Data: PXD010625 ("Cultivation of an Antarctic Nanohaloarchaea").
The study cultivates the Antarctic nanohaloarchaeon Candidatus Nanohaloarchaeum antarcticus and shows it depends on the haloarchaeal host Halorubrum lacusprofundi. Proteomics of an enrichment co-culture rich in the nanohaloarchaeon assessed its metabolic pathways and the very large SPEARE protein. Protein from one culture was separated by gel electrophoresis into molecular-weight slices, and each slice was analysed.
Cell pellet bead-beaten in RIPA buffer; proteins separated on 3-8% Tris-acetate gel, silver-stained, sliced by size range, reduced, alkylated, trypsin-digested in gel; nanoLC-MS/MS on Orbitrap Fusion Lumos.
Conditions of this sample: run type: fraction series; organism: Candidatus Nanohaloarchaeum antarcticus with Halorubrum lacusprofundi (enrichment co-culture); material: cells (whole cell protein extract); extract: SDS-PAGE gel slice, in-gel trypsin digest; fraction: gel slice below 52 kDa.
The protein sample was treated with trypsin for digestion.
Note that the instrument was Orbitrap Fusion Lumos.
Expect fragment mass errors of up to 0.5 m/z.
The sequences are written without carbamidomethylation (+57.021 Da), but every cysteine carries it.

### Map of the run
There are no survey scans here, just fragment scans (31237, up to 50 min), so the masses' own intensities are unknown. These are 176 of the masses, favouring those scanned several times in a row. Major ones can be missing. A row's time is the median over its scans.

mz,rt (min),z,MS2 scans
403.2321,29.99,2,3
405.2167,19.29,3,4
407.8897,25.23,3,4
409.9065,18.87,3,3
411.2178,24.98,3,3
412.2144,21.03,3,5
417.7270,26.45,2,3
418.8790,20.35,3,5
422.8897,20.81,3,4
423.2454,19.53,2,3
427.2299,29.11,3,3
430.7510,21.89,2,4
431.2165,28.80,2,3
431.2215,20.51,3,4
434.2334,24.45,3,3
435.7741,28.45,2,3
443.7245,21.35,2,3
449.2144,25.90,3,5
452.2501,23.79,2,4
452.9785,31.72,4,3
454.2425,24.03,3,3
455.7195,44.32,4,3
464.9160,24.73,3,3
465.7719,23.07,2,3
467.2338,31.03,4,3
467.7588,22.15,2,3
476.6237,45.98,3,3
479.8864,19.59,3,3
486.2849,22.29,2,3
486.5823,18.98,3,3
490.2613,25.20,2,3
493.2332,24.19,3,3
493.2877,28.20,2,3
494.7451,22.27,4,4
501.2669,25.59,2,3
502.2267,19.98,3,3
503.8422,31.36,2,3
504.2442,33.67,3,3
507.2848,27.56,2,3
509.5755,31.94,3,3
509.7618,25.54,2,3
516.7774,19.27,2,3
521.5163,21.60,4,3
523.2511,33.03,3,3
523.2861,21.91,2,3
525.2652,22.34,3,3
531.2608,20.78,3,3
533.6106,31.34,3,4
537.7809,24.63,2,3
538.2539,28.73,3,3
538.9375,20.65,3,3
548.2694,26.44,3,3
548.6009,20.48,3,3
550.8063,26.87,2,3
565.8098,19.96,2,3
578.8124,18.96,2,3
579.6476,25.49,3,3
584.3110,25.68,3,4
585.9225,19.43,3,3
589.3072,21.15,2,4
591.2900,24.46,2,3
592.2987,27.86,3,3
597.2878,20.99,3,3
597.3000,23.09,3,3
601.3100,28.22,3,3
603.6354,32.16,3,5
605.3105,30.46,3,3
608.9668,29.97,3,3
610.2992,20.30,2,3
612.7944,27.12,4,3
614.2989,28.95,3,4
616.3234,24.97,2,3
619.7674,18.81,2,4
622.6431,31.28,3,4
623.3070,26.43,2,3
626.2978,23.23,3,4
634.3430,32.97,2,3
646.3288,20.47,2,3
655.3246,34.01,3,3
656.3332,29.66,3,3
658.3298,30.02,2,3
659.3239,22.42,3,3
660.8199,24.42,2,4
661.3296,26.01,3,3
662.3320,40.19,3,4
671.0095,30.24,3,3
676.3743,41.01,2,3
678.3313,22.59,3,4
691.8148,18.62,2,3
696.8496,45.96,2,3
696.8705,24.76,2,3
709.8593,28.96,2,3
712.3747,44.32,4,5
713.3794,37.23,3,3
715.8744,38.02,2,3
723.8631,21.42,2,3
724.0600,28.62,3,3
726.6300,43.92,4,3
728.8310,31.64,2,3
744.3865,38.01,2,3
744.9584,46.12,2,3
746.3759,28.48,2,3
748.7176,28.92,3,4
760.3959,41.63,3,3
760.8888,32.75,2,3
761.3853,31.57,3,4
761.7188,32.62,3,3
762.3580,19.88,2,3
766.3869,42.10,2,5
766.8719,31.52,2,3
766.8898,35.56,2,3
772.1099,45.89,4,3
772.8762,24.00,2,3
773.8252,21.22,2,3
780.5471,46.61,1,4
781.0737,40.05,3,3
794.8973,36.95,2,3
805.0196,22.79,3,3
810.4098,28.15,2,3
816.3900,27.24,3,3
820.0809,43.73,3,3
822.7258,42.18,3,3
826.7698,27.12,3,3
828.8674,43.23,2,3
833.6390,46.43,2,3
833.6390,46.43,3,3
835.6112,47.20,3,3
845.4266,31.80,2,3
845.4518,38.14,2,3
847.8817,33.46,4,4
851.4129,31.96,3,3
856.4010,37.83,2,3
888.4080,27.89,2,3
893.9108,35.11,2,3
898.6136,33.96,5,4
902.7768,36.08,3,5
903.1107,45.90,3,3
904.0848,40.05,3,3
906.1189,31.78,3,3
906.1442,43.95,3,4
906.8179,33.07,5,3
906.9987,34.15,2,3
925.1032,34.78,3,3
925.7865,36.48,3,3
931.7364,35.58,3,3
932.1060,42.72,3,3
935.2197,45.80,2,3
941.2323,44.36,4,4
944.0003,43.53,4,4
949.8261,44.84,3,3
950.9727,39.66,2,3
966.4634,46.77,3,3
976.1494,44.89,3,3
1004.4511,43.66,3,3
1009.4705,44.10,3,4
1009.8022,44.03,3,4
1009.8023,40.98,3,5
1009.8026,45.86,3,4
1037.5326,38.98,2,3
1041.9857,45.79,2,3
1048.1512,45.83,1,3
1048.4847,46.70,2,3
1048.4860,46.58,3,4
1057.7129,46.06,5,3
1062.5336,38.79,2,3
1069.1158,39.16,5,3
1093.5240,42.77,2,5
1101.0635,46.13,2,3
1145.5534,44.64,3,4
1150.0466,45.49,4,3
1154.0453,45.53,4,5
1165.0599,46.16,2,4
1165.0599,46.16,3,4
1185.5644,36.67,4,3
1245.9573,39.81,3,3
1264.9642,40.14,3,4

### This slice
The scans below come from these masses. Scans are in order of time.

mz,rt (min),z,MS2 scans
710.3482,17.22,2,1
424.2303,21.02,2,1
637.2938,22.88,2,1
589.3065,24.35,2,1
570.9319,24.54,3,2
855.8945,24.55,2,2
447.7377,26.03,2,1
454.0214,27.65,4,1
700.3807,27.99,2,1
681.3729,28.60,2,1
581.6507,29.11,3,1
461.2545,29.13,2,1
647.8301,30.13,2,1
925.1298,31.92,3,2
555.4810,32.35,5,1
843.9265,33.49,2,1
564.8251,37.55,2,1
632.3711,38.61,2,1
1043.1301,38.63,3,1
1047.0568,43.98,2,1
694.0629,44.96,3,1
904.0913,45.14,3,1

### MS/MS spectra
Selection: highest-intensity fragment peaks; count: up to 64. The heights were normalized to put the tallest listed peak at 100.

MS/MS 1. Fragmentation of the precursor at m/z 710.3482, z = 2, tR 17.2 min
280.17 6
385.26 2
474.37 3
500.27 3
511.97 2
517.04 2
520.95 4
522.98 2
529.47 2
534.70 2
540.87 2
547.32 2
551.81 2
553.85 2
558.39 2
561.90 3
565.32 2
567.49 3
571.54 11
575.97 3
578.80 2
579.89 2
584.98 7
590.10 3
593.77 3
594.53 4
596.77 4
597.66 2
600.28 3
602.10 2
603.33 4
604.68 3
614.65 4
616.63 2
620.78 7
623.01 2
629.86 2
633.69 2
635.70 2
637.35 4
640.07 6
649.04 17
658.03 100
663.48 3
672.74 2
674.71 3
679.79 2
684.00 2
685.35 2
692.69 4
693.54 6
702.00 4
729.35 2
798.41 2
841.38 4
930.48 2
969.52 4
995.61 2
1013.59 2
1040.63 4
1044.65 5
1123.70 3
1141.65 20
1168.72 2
Assignment: unidentified

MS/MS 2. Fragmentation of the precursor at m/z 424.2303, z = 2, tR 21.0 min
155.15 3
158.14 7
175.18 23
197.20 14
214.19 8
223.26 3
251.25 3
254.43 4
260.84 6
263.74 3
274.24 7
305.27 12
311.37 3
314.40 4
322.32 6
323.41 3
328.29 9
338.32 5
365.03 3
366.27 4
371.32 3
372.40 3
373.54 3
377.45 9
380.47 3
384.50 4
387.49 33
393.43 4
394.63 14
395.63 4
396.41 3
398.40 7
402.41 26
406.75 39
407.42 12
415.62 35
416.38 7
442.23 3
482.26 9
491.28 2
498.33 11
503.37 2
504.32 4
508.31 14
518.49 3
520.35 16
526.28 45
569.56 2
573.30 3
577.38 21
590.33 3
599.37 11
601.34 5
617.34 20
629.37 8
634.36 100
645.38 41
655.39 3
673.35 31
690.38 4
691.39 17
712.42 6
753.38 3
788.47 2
Assignment: GRGGPTFR - strong, 95%
Peak assignments: {"175.18": "y1", "322.32": "y2", "520.35": "y4", "577.38": "y5", "634.36": "y6", "214.19": "b2", "328.29": "b4", "526.28": "b6", "673.35": "b7", "158.14": "y1-NH3", "305.27": "y2-NH3", "503.37": "y4-NH3", "617.34": "y6-NH3", "197.20": "b2-NH3", "508.31": "b6-H2O", "655.39": "b7-H2O", "498.33": "a6", "415.62": "precursor-H2O++"}

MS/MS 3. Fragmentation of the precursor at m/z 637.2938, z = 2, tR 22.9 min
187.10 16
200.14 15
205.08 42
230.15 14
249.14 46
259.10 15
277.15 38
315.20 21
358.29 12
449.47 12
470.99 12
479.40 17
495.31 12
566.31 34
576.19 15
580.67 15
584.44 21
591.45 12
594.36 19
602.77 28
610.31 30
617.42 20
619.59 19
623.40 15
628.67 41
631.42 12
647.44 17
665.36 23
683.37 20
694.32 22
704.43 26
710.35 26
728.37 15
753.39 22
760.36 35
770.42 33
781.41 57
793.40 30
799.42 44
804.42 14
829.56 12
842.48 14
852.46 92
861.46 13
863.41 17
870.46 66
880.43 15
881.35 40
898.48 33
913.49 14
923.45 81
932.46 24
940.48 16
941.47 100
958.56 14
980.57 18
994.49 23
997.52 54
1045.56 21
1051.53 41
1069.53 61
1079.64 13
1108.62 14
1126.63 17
Assignment: EFVQSHAAAQGE - very strong, 99%
Peak assignments: {"205.08": "y2", "683.37": "y7", "770.42": "y8", "898.48": "y9", "997.52": "y10", "277.15": "b2", "591.45": "b5", "728.37": "b6", "799.42": "b7", "870.46": "b8", "941.47": "b9", "1069.53": "b10", "1126.63": "b11", "187.10": "y2-H2O", "315.20": "y3-H2O", "665.36": "y7-H2O", "753.39": "y8-NH3", "880.43": "y9-H2O", "259.10": "b2-H2O", "358.29": "b3-H2O", "710.35": "b6-H2O", "781.41": "b7-H2O", "852.46": "b8-H2O", "923.45": "b9-H2O", "1051.53": "b10-H2O", "1108.62": "b11-H2O", "249.14": "a2", "842.48": "a8", "913.49": "a9", "628.67": "precursor-H2O++"}

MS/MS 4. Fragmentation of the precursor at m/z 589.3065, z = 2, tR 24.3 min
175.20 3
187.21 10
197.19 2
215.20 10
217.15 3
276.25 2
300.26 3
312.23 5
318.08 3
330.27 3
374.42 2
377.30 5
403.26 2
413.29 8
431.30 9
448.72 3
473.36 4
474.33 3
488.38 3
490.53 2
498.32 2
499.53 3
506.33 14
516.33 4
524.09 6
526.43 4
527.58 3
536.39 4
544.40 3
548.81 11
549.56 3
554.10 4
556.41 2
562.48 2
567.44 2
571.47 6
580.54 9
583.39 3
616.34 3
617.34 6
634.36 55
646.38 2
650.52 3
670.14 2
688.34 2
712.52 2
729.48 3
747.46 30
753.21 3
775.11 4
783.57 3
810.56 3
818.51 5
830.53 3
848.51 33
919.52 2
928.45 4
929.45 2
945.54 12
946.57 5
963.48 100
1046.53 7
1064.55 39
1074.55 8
Assignment: LTDTIQETTR - very strong, 99%
Peak assignments: {"175.20": "y1", "276.25": "y2", "377.30": "y3", "506.33": "y4", "634.36": "y5", "747.46": "y6", "848.51": "y7", "963.48": "y8", "1064.55": "y9", "215.20": "b2", "330.27": "b3", "431.30": "b4", "544.40": "b5", "488.38": "y4-H2O", "616.34": "y5-H2O", "617.34": "y5-NH3", "729.48": "y6-H2O", "830.53": "y7-H2O", "945.54": "y8-H2O", "1046.53": "y9-H2O", "197.19": "b2-H2O", "312.23": "b3-H2O", "413.29": "b4-H2O", "526.43": "b5-H2O", "187.21": "a2", "403.26": "a4", "516.33": "a5", "580.54": "precursor-H2O++"}

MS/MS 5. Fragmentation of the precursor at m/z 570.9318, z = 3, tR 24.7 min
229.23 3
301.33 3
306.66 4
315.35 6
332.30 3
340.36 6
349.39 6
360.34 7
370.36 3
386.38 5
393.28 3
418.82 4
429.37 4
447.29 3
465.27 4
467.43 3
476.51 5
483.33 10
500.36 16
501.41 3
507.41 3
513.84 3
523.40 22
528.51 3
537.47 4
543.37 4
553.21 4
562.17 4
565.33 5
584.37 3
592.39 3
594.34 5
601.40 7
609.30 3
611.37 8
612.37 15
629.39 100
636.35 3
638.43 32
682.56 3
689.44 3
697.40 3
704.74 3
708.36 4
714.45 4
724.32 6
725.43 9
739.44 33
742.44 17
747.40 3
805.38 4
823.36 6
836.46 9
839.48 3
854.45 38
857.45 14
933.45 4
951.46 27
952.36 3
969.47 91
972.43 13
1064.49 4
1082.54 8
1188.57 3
Assignment: KAGENELDDTDYNVK - very strong, 99%
Peak assignments: {"360.34": "y3", "523.40": "y4", "638.43": "y5", "739.44": "y6", "854.45": "y7", "969.47": "y8", "1082.54": "y9", "386.38": "b4", "500.36": "b5", "629.39": "b6", "742.44": "b7", "857.45": "b8", "429.37": "b8++", "972.43": "b9", "537.47": "b10++", "1188.57": "b11", "836.46": "y7-H2O", "951.46": "y8-H2O", "483.33": "b5-NH3", "611.37": "b6-H2O", "612.37": "b6-NH3", "725.43": "b7-NH3", "839.48": "b8-H2O", "601.40": "a6", "501.41": "b5 M+1", "952.36": "y8-H2O M+1"}

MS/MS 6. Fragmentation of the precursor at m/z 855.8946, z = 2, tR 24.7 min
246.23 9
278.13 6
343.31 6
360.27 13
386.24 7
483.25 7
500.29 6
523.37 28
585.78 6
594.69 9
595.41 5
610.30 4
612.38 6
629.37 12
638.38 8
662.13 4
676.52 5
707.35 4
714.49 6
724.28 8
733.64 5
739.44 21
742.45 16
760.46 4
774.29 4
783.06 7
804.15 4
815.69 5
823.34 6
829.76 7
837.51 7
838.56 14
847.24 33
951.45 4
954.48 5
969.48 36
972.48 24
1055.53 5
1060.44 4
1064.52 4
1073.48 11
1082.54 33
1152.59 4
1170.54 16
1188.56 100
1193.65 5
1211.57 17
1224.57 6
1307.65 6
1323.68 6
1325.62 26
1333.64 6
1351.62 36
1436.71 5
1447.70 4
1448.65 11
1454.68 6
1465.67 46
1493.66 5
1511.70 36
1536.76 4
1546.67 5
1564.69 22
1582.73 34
Same neutral mass as scan 5, in a different charge state and at about the same time. Recurring here: that scan's b9, b11, y3, y4, y5, y6, y8 and y9.
Assignment: KAGENELDDTDYNVK - very strong, 99%
Peak assignments: {"246.23": "y2", "360.27": "y3", "523.37": "y4", "638.38": "y5", "739.44": "y6", "969.48": "y8", "1082.54": "y9", "1211.57": "y10", "1325.62": "y11", "1454.68": "y12", "1511.70": "y13", "1582.73": "y14", "386.24": "b4", "500.29": "b5", "629.37": "b6", "742.45": "b7", "972.48": "b9", "1073.48": "b10", "1188.56": "b11", "594.69": "b11++", "1351.62": "b12", "1465.67": "b13", "1564.69": "b14", "343.31": "y3-NH3", "837.51": "y7-NH3", "951.45": "y8-H2O", "1064.52": "y9-H2O", "1193.65": "y10-H2O", "1307.65": "y11-H2O", "1436.71": "y12-H2O", "1493.66": "y13-H2O", "483.25": "b5-NH3", "612.38": "b6-NH3", "954.48": "b9-H2O", "1055.53": "b10-H2O", "1170.54": "b11-H2O", "1333.64": "b12-H2O", "1447.70": "b13-H2O", "1448.65": "b13-NH3", "1546.67": "b14-H2O", "714.49": "a7", "1323.68": "a12", "1536.76": "a14", "724.28": "b7-H2O or b13-H2O++", "847.24": "precursor-H2O++"}

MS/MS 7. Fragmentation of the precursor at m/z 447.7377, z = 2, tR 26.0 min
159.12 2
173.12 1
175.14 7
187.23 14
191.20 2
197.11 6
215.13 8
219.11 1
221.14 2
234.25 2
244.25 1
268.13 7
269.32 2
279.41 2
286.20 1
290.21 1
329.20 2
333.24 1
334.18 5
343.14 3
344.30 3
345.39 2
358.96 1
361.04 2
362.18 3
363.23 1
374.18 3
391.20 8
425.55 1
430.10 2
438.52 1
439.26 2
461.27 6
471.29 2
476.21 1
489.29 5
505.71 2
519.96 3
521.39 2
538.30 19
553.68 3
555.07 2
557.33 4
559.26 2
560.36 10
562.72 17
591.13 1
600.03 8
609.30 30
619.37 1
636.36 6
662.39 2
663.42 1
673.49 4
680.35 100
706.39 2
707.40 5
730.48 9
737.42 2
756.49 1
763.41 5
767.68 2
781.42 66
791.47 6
Assignment: ITAAFTDR - very strong, 99%
Peak assignments: {"175.14": "y1", "391.20": "y3", "538.30": "y4", "609.30": "y5", "680.35": "y6", "781.42": "y7", "215.13": "b2", "374.18": "y3-NH3", "662.39": "y6-H2O", "763.41": "y7-H2O", "197.11": "b2-H2O", "268.13": "b3-H2O", "187.23": "a2"}

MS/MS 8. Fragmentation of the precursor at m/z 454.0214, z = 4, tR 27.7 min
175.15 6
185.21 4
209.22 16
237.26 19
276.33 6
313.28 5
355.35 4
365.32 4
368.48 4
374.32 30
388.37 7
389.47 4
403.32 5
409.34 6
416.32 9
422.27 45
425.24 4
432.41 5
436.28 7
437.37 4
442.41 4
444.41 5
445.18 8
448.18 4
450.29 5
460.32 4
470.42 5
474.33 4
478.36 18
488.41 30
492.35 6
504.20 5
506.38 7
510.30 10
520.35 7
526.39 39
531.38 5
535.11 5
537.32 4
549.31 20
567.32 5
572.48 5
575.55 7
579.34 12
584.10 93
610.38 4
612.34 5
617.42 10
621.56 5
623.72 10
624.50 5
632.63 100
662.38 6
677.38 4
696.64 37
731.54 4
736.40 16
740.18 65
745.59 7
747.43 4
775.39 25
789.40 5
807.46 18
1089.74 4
Assignment: HVPSGAPPLRVEGLVKR at M+1 - very strong, 99%
Peak assignments: {"175.15": "y1", "572.48": "y5", "584.10": "y10++", "632.63": "y11++", "422.27": "y11+++", "696.64": "y13++", "740.18": "y14++", "526.39": "y15+++", "237.26": "b2", "478.36": "b5", "549.31": "b6", "623.72": "y11-H2O++", "403.32": "b4-H2O", "460.32": "b5-H2O", "531.38": "b6-H2O", "209.22": "a2"}

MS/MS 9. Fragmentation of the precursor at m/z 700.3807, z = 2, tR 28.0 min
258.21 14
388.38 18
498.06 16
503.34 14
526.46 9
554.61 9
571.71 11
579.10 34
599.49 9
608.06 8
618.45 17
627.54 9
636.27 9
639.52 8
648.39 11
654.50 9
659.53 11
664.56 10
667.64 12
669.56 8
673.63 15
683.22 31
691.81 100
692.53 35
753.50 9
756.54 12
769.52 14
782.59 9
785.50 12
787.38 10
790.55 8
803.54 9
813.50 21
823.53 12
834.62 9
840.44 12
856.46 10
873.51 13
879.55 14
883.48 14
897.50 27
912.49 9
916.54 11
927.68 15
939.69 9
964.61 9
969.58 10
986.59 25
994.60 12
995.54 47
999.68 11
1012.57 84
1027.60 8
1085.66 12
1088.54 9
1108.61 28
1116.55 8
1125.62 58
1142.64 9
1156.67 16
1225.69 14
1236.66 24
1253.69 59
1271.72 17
Assignment: QDAVLRVDDLQK - very strong, 99%
Peak assignments: {"388.38": "y3", "503.34": "y4", "873.51": "y7", "986.59": "y8", "1085.66": "y9", "1156.67": "y10", "579.10": "y10++", "1271.72": "y11", "683.22": "b6", "782.59": "b7", "897.50": "b8", "1012.57": "b9", "1125.62": "b10", "1253.69": "b11", "258.21": "y2-NH3", "856.46": "y7-NH3", "969.58": "y8-NH3", "879.55": "b8-H2O", "994.60": "b9-H2O", "995.54": "b9-NH3", "1108.61": "b10-NH3", "1236.66": "b11-NH3", "1225.69": "a11", "627.54": "b11++ or y11-H2O++", "691.81": "precursor-H2O++"}

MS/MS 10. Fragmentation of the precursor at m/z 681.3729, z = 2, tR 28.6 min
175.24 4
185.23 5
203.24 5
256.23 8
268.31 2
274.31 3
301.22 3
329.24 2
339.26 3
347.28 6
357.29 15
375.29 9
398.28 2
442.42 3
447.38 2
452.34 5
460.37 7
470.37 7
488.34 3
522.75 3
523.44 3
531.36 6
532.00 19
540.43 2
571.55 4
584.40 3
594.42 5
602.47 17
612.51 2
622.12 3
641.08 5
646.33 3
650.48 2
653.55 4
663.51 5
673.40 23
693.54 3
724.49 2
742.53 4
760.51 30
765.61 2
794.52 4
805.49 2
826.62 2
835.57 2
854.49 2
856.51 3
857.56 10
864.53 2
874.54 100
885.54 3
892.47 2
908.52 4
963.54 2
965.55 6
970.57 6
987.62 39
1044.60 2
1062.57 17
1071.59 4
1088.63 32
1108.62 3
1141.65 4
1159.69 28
Assignment: TTATINSAAALATR - very strong, 99%
Peak assignments: {"531.36": "y5", "673.40": "y7", "760.51": "y8", "874.54": "y9", "987.62": "y10", "1088.63": "y11", "1159.69": "y12", "203.24": "b2", "274.31": "b3", "375.29": "b4", "488.34": "b5", "329.24": "y3-H2O", "442.42": "y4-H2O", "856.51": "y9-H2O", "857.56": "y9-NH3", "970.57": "y10-NH3", "1071.59": "y11-NH3", "1141.65": "y12-H2O", "185.23": "b2-H2O", "256.23": "b3-H2O", "357.29": "b4-H2O", "470.37": "b5-H2O", "885.54": "b10-NH3", "602.47": "y6 or b6"}

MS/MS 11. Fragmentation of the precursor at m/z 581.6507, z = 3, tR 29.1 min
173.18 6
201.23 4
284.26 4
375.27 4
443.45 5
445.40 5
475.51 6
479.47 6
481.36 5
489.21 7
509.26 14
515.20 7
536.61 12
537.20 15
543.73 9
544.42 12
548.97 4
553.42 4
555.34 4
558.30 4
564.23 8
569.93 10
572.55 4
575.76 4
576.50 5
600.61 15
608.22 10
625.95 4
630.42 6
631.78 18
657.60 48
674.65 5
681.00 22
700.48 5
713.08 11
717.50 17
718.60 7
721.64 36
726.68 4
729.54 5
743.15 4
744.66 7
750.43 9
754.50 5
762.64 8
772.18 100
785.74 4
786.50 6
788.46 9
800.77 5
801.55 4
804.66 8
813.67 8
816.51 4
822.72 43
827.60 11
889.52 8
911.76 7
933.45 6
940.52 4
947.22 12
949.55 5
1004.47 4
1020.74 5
Assignment: VTTQNIEIVRVDAER - very strong, 99%
Peak assignments: {"375.27": "y3", "479.47": "y8++", "543.73": "y9++", "600.61": "y10++", "657.60": "y11++", "721.64": "y12++", "772.18": "y13++", "822.72": "y14++", "201.23": "b2", "786.50": "b7", "173.18": "a2"}

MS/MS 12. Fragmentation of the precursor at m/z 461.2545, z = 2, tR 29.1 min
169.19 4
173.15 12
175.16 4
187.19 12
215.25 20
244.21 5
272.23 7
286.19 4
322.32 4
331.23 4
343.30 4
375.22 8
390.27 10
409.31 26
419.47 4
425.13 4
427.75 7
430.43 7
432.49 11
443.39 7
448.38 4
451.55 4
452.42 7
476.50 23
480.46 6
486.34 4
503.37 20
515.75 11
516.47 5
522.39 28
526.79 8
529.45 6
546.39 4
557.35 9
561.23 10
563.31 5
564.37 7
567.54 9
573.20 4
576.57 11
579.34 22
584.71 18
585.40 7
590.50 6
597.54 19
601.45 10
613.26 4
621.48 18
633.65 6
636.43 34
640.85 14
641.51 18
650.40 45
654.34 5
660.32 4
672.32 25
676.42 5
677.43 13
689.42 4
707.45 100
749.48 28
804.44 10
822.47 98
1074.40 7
Assignment: VDAGFTALK - strong, 90%
Peak assignments: {"331.23": "y3", "432.49": "y4", "579.34": "y5", "636.43": "y6", "707.45": "y7", "822.47": "y8", "215.25": "b2", "286.19": "b3", "343.30": "b4", "689.42": "y7-H2O", "804.44": "y8-H2O", "187.19": "a2", "563.31": "a6", "452.42": "precursor-H2O++"}

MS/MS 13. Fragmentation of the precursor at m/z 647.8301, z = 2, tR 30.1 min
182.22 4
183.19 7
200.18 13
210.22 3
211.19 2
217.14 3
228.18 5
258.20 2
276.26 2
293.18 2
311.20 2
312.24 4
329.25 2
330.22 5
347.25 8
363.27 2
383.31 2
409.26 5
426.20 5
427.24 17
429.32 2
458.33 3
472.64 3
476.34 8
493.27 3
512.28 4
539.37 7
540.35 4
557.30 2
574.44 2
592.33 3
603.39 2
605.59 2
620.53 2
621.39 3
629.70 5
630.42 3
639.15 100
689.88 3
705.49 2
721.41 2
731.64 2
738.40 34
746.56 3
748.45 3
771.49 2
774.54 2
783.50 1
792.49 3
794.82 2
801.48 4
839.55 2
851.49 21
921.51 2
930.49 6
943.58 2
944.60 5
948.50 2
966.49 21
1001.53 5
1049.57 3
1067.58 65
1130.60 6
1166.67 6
Assignment: QVTDLVYEAEK - very strong, 99%
Peak assignments: {"276.26": "y2", "347.25": "y3", "476.34": "y4", "738.40": "y6", "851.49": "y7", "966.49": "y8", "1067.58": "y9", "1166.67": "y10", "228.18": "b2", "557.30": "b5", "330.22": "y3-NH3", "458.33": "y4-H2O", "621.39": "y5-H2O", "721.41": "y6-NH3", "1049.57": "y9-H2O", "210.22": "b2-H2O", "311.20": "b3-H2O", "312.24": "b3-NH3", "426.20": "b4-H2O", "427.24": "b4-NH3", "539.37": "b5-H2O", "801.48": "b7-H2O", "930.49": "b8-H2O", "1001.53": "b9-H2O", "1130.60": "b10-H2O", "200.18": "a2", "639.15": "precursor-H2O++"}

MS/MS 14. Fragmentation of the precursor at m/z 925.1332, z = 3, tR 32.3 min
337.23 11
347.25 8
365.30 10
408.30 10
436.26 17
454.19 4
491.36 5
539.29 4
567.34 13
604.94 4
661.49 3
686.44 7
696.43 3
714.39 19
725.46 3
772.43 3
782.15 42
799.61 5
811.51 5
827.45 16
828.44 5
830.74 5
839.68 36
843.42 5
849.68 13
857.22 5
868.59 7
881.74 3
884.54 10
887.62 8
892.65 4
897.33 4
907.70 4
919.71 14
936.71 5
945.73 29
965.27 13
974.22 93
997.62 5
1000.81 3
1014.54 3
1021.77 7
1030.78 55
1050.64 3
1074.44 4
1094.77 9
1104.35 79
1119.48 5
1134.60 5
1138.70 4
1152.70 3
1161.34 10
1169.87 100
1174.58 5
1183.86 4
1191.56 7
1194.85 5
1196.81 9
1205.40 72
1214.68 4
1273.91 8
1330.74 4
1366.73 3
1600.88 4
Assignment: LGGHAMFLGPDDIQLGHGEPLRDTAR - very strong, 99%
Peak assignments: {"1014.54": "y9", "604.94": "y11++", "661.49": "y12++", "725.46": "y13++", "782.15": "y14++", "839.68": "y15++", "945.73": "y17++", "974.22": "y18++", "1030.78": "y19++", "1104.35": "y20++", "1169.87": "y21++", "1205.40": "y22++", "1273.91": "y23++", "849.68": "y23+++", "1330.74": "y25++", "887.62": "y25+++", "365.30": "b4", "436.26": "b5", "567.34": "b6", "714.39": "b7", "827.45": "b8", "884.54": "b9", "491.36": "b10++", "811.51": "y7-NH3", "997.62": "y9-NH3", "1134.60": "y10-NH3", "1191.56": "y11-NH3", "1161.34": "y21-NH3++", "696.43": "b7-H2O", "337.23": "a4", "408.30": "a5", "539.29": "a6", "965.27": "y18-H2O++ or b19-NH3++"}

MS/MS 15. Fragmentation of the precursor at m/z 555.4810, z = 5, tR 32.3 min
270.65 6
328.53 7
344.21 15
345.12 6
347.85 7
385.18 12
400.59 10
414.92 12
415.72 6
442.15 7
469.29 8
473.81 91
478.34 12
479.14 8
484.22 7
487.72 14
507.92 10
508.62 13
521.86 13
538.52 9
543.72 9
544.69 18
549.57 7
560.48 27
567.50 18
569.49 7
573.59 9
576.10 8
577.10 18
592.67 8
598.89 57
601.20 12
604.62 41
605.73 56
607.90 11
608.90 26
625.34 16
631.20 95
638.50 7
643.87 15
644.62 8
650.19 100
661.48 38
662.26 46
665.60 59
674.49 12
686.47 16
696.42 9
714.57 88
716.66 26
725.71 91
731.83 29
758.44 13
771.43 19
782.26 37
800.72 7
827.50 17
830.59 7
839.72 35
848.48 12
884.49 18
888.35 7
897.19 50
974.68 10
The same neutral mass as scan 14, at another charge and at about the same time. Recurring here: scan 14's b6, b7, b8, b9, y12++, y13++, y14++ and y15++.
Assignment: LGGHAMFLGPDDIQLGHGEPLRDTAR - very strong, 99%
Peak assignments: {"731.83": "y6", "507.92": "y9++", "661.48": "y12++", "725.71": "y13++", "484.22": "y13+++", "782.26": "y14++", "839.72": "y15++", "897.19": "y16++", "567.50": "b6", "714.57": "b7", "827.50": "b8", "884.49": "b9", "830.59": "y15-H2O++", "696.42": "b7-H2O"}

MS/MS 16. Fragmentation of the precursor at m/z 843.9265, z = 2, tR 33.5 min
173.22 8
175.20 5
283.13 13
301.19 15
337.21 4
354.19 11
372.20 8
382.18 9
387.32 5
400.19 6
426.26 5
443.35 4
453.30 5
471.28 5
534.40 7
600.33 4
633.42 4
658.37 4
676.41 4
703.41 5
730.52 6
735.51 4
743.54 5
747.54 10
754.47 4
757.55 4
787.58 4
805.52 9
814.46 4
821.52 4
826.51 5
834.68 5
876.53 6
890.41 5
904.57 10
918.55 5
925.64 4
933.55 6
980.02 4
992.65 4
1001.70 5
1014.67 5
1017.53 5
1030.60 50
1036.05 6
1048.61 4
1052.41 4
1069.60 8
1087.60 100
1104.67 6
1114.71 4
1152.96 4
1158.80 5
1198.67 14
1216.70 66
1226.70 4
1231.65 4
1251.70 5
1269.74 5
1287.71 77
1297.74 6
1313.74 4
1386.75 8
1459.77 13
Assignment: EGNVAEGPGENVFLVR - very strong, 99%
Peak assignments: {"175.20": "y1", "387.32": "y3", "534.40": "y4", "633.42": "y5", "747.54": "y6", "876.53": "y7", "933.55": "y8", "1030.60": "y9", "1087.60": "y10", "1216.70": "y11", "1287.71": "y12", "1386.75": "y13", "301.19": "b3", "400.19": "b4", "471.28": "b5", "600.33": "b6", "754.47": "b8", "730.52": "y6-NH3", "1069.60": "y10-H2O", "1198.67": "y11-H2O", "1269.74": "y12-H2O", "283.13": "b3-H2O", "382.18": "b4-H2O", "453.30": "b5-H2O", "372.20": "a4", "443.35": "a5"}

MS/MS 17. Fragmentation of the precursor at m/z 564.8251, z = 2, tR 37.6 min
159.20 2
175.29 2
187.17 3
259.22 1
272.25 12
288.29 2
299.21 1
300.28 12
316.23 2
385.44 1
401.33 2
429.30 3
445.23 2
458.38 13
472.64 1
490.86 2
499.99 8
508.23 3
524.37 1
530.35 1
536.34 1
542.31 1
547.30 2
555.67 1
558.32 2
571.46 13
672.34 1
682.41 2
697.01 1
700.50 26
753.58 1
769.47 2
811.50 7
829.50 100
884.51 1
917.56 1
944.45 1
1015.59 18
Assignment: LWEELGLIR - very strong, 99%
Peak assignments: {"288.29": "y2", "458.38": "y4", "571.46": "y5", "700.50": "y6", "829.50": "y7", "1015.59": "y8", "508.23": "y8++", "300.28": "b2", "429.30": "b3", "558.32": "b4", "811.50": "y7-H2O", "272.25": "a2", "159.20": "Imm-W"}

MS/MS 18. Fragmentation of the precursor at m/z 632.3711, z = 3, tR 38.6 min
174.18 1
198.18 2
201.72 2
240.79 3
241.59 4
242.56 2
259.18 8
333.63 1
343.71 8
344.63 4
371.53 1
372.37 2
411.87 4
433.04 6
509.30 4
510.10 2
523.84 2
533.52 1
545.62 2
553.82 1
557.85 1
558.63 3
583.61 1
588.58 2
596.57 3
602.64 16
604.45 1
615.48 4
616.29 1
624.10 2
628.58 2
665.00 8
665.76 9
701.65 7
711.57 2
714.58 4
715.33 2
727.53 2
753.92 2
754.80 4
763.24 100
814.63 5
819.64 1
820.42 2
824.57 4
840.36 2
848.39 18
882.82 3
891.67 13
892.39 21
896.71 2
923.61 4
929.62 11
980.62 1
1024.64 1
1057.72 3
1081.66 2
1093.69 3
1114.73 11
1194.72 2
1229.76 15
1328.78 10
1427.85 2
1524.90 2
Assignment: ISGLPVVDGKDLVGIVTGR - very strong, 99%
Peak assignments: {"701.65": "y7", "814.63": "y8", "929.62": "y9", "1057.72": "y10", "1114.73": "y11", "372.37": "y11+++", "1229.76": "y12", "615.48": "y12++", "1328.78": "y13", "665.00": "y13++", "1427.85": "y14", "714.58": "y14++", "1524.90": "y15", "763.24": "y15++", "509.30": "y15+++", "848.39": "y17++", "891.67": "y18++", "1081.66": "b11", "1194.72": "b12"}

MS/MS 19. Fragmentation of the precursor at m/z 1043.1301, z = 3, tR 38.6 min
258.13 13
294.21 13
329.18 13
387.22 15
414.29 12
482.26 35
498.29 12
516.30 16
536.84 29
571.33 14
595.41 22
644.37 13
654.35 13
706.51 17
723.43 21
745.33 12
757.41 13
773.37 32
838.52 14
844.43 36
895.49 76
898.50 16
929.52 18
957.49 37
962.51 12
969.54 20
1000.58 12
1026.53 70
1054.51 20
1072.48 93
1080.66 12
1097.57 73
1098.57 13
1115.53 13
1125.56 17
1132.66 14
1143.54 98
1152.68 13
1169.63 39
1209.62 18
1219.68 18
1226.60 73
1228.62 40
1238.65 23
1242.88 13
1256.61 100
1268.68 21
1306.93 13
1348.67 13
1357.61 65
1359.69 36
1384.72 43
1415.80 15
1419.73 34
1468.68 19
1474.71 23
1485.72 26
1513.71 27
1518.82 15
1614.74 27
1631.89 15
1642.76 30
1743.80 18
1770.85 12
Assignment: ERDDQEALDAIQEEQMEAMGDQLGMFK - very strong, 99%
Peak assignments: {"294.21": "y2", "482.26": "y4", "595.41": "y5", "723.43": "y6", "838.52": "y7", "895.49": "y8", "1026.53": "y9", "1097.57": "y10", "1226.60": "y11", "1357.61": "y12", "1485.72": "y13", "1614.74": "y14", "1743.80": "y15", "1242.88": "y22++", "1306.93": "y23++", "516.30": "b4", "644.37": "b5", "773.37": "b6", "387.22": "b6++", "844.43": "b7", "957.49": "b8", "1072.48": "b9", "536.84": "b9++", "1143.54": "b10", "1256.61": "b11", "1384.72": "b12", "1513.71": "b13", "757.41": "b13++", "1642.76": "b14", "1770.85": "b15", "706.51": "y6-NH3", "1209.62": "y11-NH3", "1468.68": "y13-NH3", "498.29": "b4-H2O", "1054.51": "b9-H2O", "1125.56": "b10-H2O", "1238.65": "b11-H2O", "258.13": "a2", "745.33": "a6", "929.52": "a8", "1115.53": "a10", "1228.62": "a11", "1098.57": "y10 M+1"}

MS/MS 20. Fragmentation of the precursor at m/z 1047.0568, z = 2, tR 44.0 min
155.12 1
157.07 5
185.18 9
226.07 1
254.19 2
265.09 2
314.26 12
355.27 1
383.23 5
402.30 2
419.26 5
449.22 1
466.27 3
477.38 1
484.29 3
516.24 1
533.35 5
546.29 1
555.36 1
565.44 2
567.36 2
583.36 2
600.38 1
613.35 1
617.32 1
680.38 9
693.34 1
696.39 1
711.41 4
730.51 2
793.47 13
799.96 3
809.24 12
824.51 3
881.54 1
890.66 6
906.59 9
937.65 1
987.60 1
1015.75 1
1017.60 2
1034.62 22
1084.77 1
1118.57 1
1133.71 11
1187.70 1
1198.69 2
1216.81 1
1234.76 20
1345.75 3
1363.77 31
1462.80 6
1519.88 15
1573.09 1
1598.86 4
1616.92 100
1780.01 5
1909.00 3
Assignment: AIEYPGVETVQIIFNPFR - very strong, 99%
Peak assignments: {"419.26": "y3", "533.35": "y4", "680.38": "y5", "793.47": "y6", "906.59": "y7", "1034.62": "y8", "1133.71": "y9", "1234.76": "y10", "1363.77": "y11", "1462.80": "y12", "1519.88": "y13", "1616.92": "y14", "809.24": "y14++", "1780.01": "y15", "890.66": "y15++", "1909.00": "y16", "185.18": "b2", "314.26": "b3", "1187.70": "b11", "1017.60": "y8-NH3", "1345.75": "y11-H2O", "1598.86": "y14-H2O", "799.96": "y14-H2O++", "613.35": "b6-H2O"}

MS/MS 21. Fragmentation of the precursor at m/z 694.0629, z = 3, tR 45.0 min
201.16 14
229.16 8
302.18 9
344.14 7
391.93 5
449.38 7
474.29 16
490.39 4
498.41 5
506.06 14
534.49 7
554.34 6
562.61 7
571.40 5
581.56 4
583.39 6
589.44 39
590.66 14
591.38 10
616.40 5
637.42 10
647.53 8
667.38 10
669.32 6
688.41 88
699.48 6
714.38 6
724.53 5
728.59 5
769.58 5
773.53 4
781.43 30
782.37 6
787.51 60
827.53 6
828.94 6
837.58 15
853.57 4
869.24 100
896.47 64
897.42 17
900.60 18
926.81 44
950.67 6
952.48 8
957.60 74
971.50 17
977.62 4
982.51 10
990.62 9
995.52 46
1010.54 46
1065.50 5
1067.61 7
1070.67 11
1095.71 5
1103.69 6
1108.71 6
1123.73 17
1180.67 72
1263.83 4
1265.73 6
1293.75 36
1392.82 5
Assignment: DLDPTRAQLLGLVVDSVLR - very strong, 99%
Peak assignments: {"474.29": "y4", "589.44": "y5", "688.41": "y6", "787.51": "y7", "900.60": "y8", "957.60": "y9", "1070.67": "y10", "869.24": "y16++", "926.81": "y17++", "229.16": "b2", "344.14": "b3", "449.38": "b8++", "1010.54": "b9", "506.06": "b9++", "1123.73": "b10", "562.61": "b10++", "1180.67": "b11", "1293.75": "b12", "647.53": "b12++", "1392.82": "b13", "571.40": "y5-H2O", "583.39": "y11-H2O++", "201.16": "a2"}

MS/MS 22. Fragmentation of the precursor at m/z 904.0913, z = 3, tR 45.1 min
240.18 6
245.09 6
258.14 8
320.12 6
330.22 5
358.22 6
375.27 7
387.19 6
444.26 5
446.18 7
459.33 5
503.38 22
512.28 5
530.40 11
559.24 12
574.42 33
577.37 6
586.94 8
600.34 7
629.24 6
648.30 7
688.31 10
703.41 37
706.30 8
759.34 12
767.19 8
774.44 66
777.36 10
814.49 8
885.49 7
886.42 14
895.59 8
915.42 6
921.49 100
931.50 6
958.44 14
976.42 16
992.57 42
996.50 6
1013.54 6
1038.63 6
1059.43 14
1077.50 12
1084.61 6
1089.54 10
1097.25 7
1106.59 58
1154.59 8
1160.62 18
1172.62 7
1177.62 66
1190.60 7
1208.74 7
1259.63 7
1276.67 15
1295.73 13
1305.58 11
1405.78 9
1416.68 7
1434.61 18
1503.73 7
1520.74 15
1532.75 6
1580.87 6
Assignment: EQFGDEAQATLDEVANAFAEAGATVR - very strong, 99%
Peak assignments: {"375.27": "y3", "446.18": "y4", "503.38": "y5", "574.42": "y6", "703.41": "y7", "774.44": "y8", "921.49": "y9", "992.57": "y10", "1106.59": "y11", "1177.62": "y12", "1276.67": "y13", "1405.78": "y14", "1520.74": "y15", "258.14": "b2", "577.37": "b5", "706.30": "b6", "777.36": "b7", "976.42": "b9", "1077.50": "b10", "1190.60": "b11", "1305.58": "b12", "1434.61": "b13", "767.19": "b14++", "895.59": "b17++", "358.22": "y3-NH3", "1089.54": "y11-NH3", "1160.62": "y12-NH3", "1503.73": "y15-NH3", "240.18": "b2-H2O", "387.19": "b3-H2O", "444.26": "b4-H2O", "559.24": "b5-H2O", "688.31": "b6-H2O", "759.34": "b7-H2O", "958.44": "b9-H2O", "1059.43": "b10-H2O", "1172.62": "b11-H2O", "1416.68": "b13-H2O", "886.42": "b17-H2O++"}

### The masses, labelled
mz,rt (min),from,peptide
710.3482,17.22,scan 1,not assigned
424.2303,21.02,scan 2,GRGGPTFR
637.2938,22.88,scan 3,EFVQSHAAAQGE
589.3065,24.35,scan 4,LTDTIQETTR
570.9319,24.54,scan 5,KAGENELDDTDYNVK
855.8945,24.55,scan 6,KAGENELDDTDYNVK
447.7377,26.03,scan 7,ITAAFTDR
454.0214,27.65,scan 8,HVPSGAPPLRVEGLVKR at M+1
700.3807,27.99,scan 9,QDAVLRVDDLQK
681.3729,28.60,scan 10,TTATINSAAALATR
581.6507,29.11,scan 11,VTTQNIEIVRVDAER
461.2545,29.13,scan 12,VDAGFTALK
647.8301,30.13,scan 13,QVTDLVYEAEK
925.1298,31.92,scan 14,LGGHAMFLGPDDIQLGHGEPLRDTAR
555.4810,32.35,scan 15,LGGHAMFLGPDDIQLGHGEPLRDTAR
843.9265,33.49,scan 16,EGNVAEGPGENVFLVR
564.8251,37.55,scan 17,LWEELGLIR
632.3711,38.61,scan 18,ISGLPVVDGKDLVGIVTGR
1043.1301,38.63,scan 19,ERDDQEALDAIQEEQMEAMGDQLGMFK
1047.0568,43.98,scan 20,AIEYPGVETVQIIFNPFR
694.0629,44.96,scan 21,DLDPTRAQLLGLVVDSVLR
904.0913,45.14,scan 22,EQFGDEAQATLDEVANAFAEAGATVR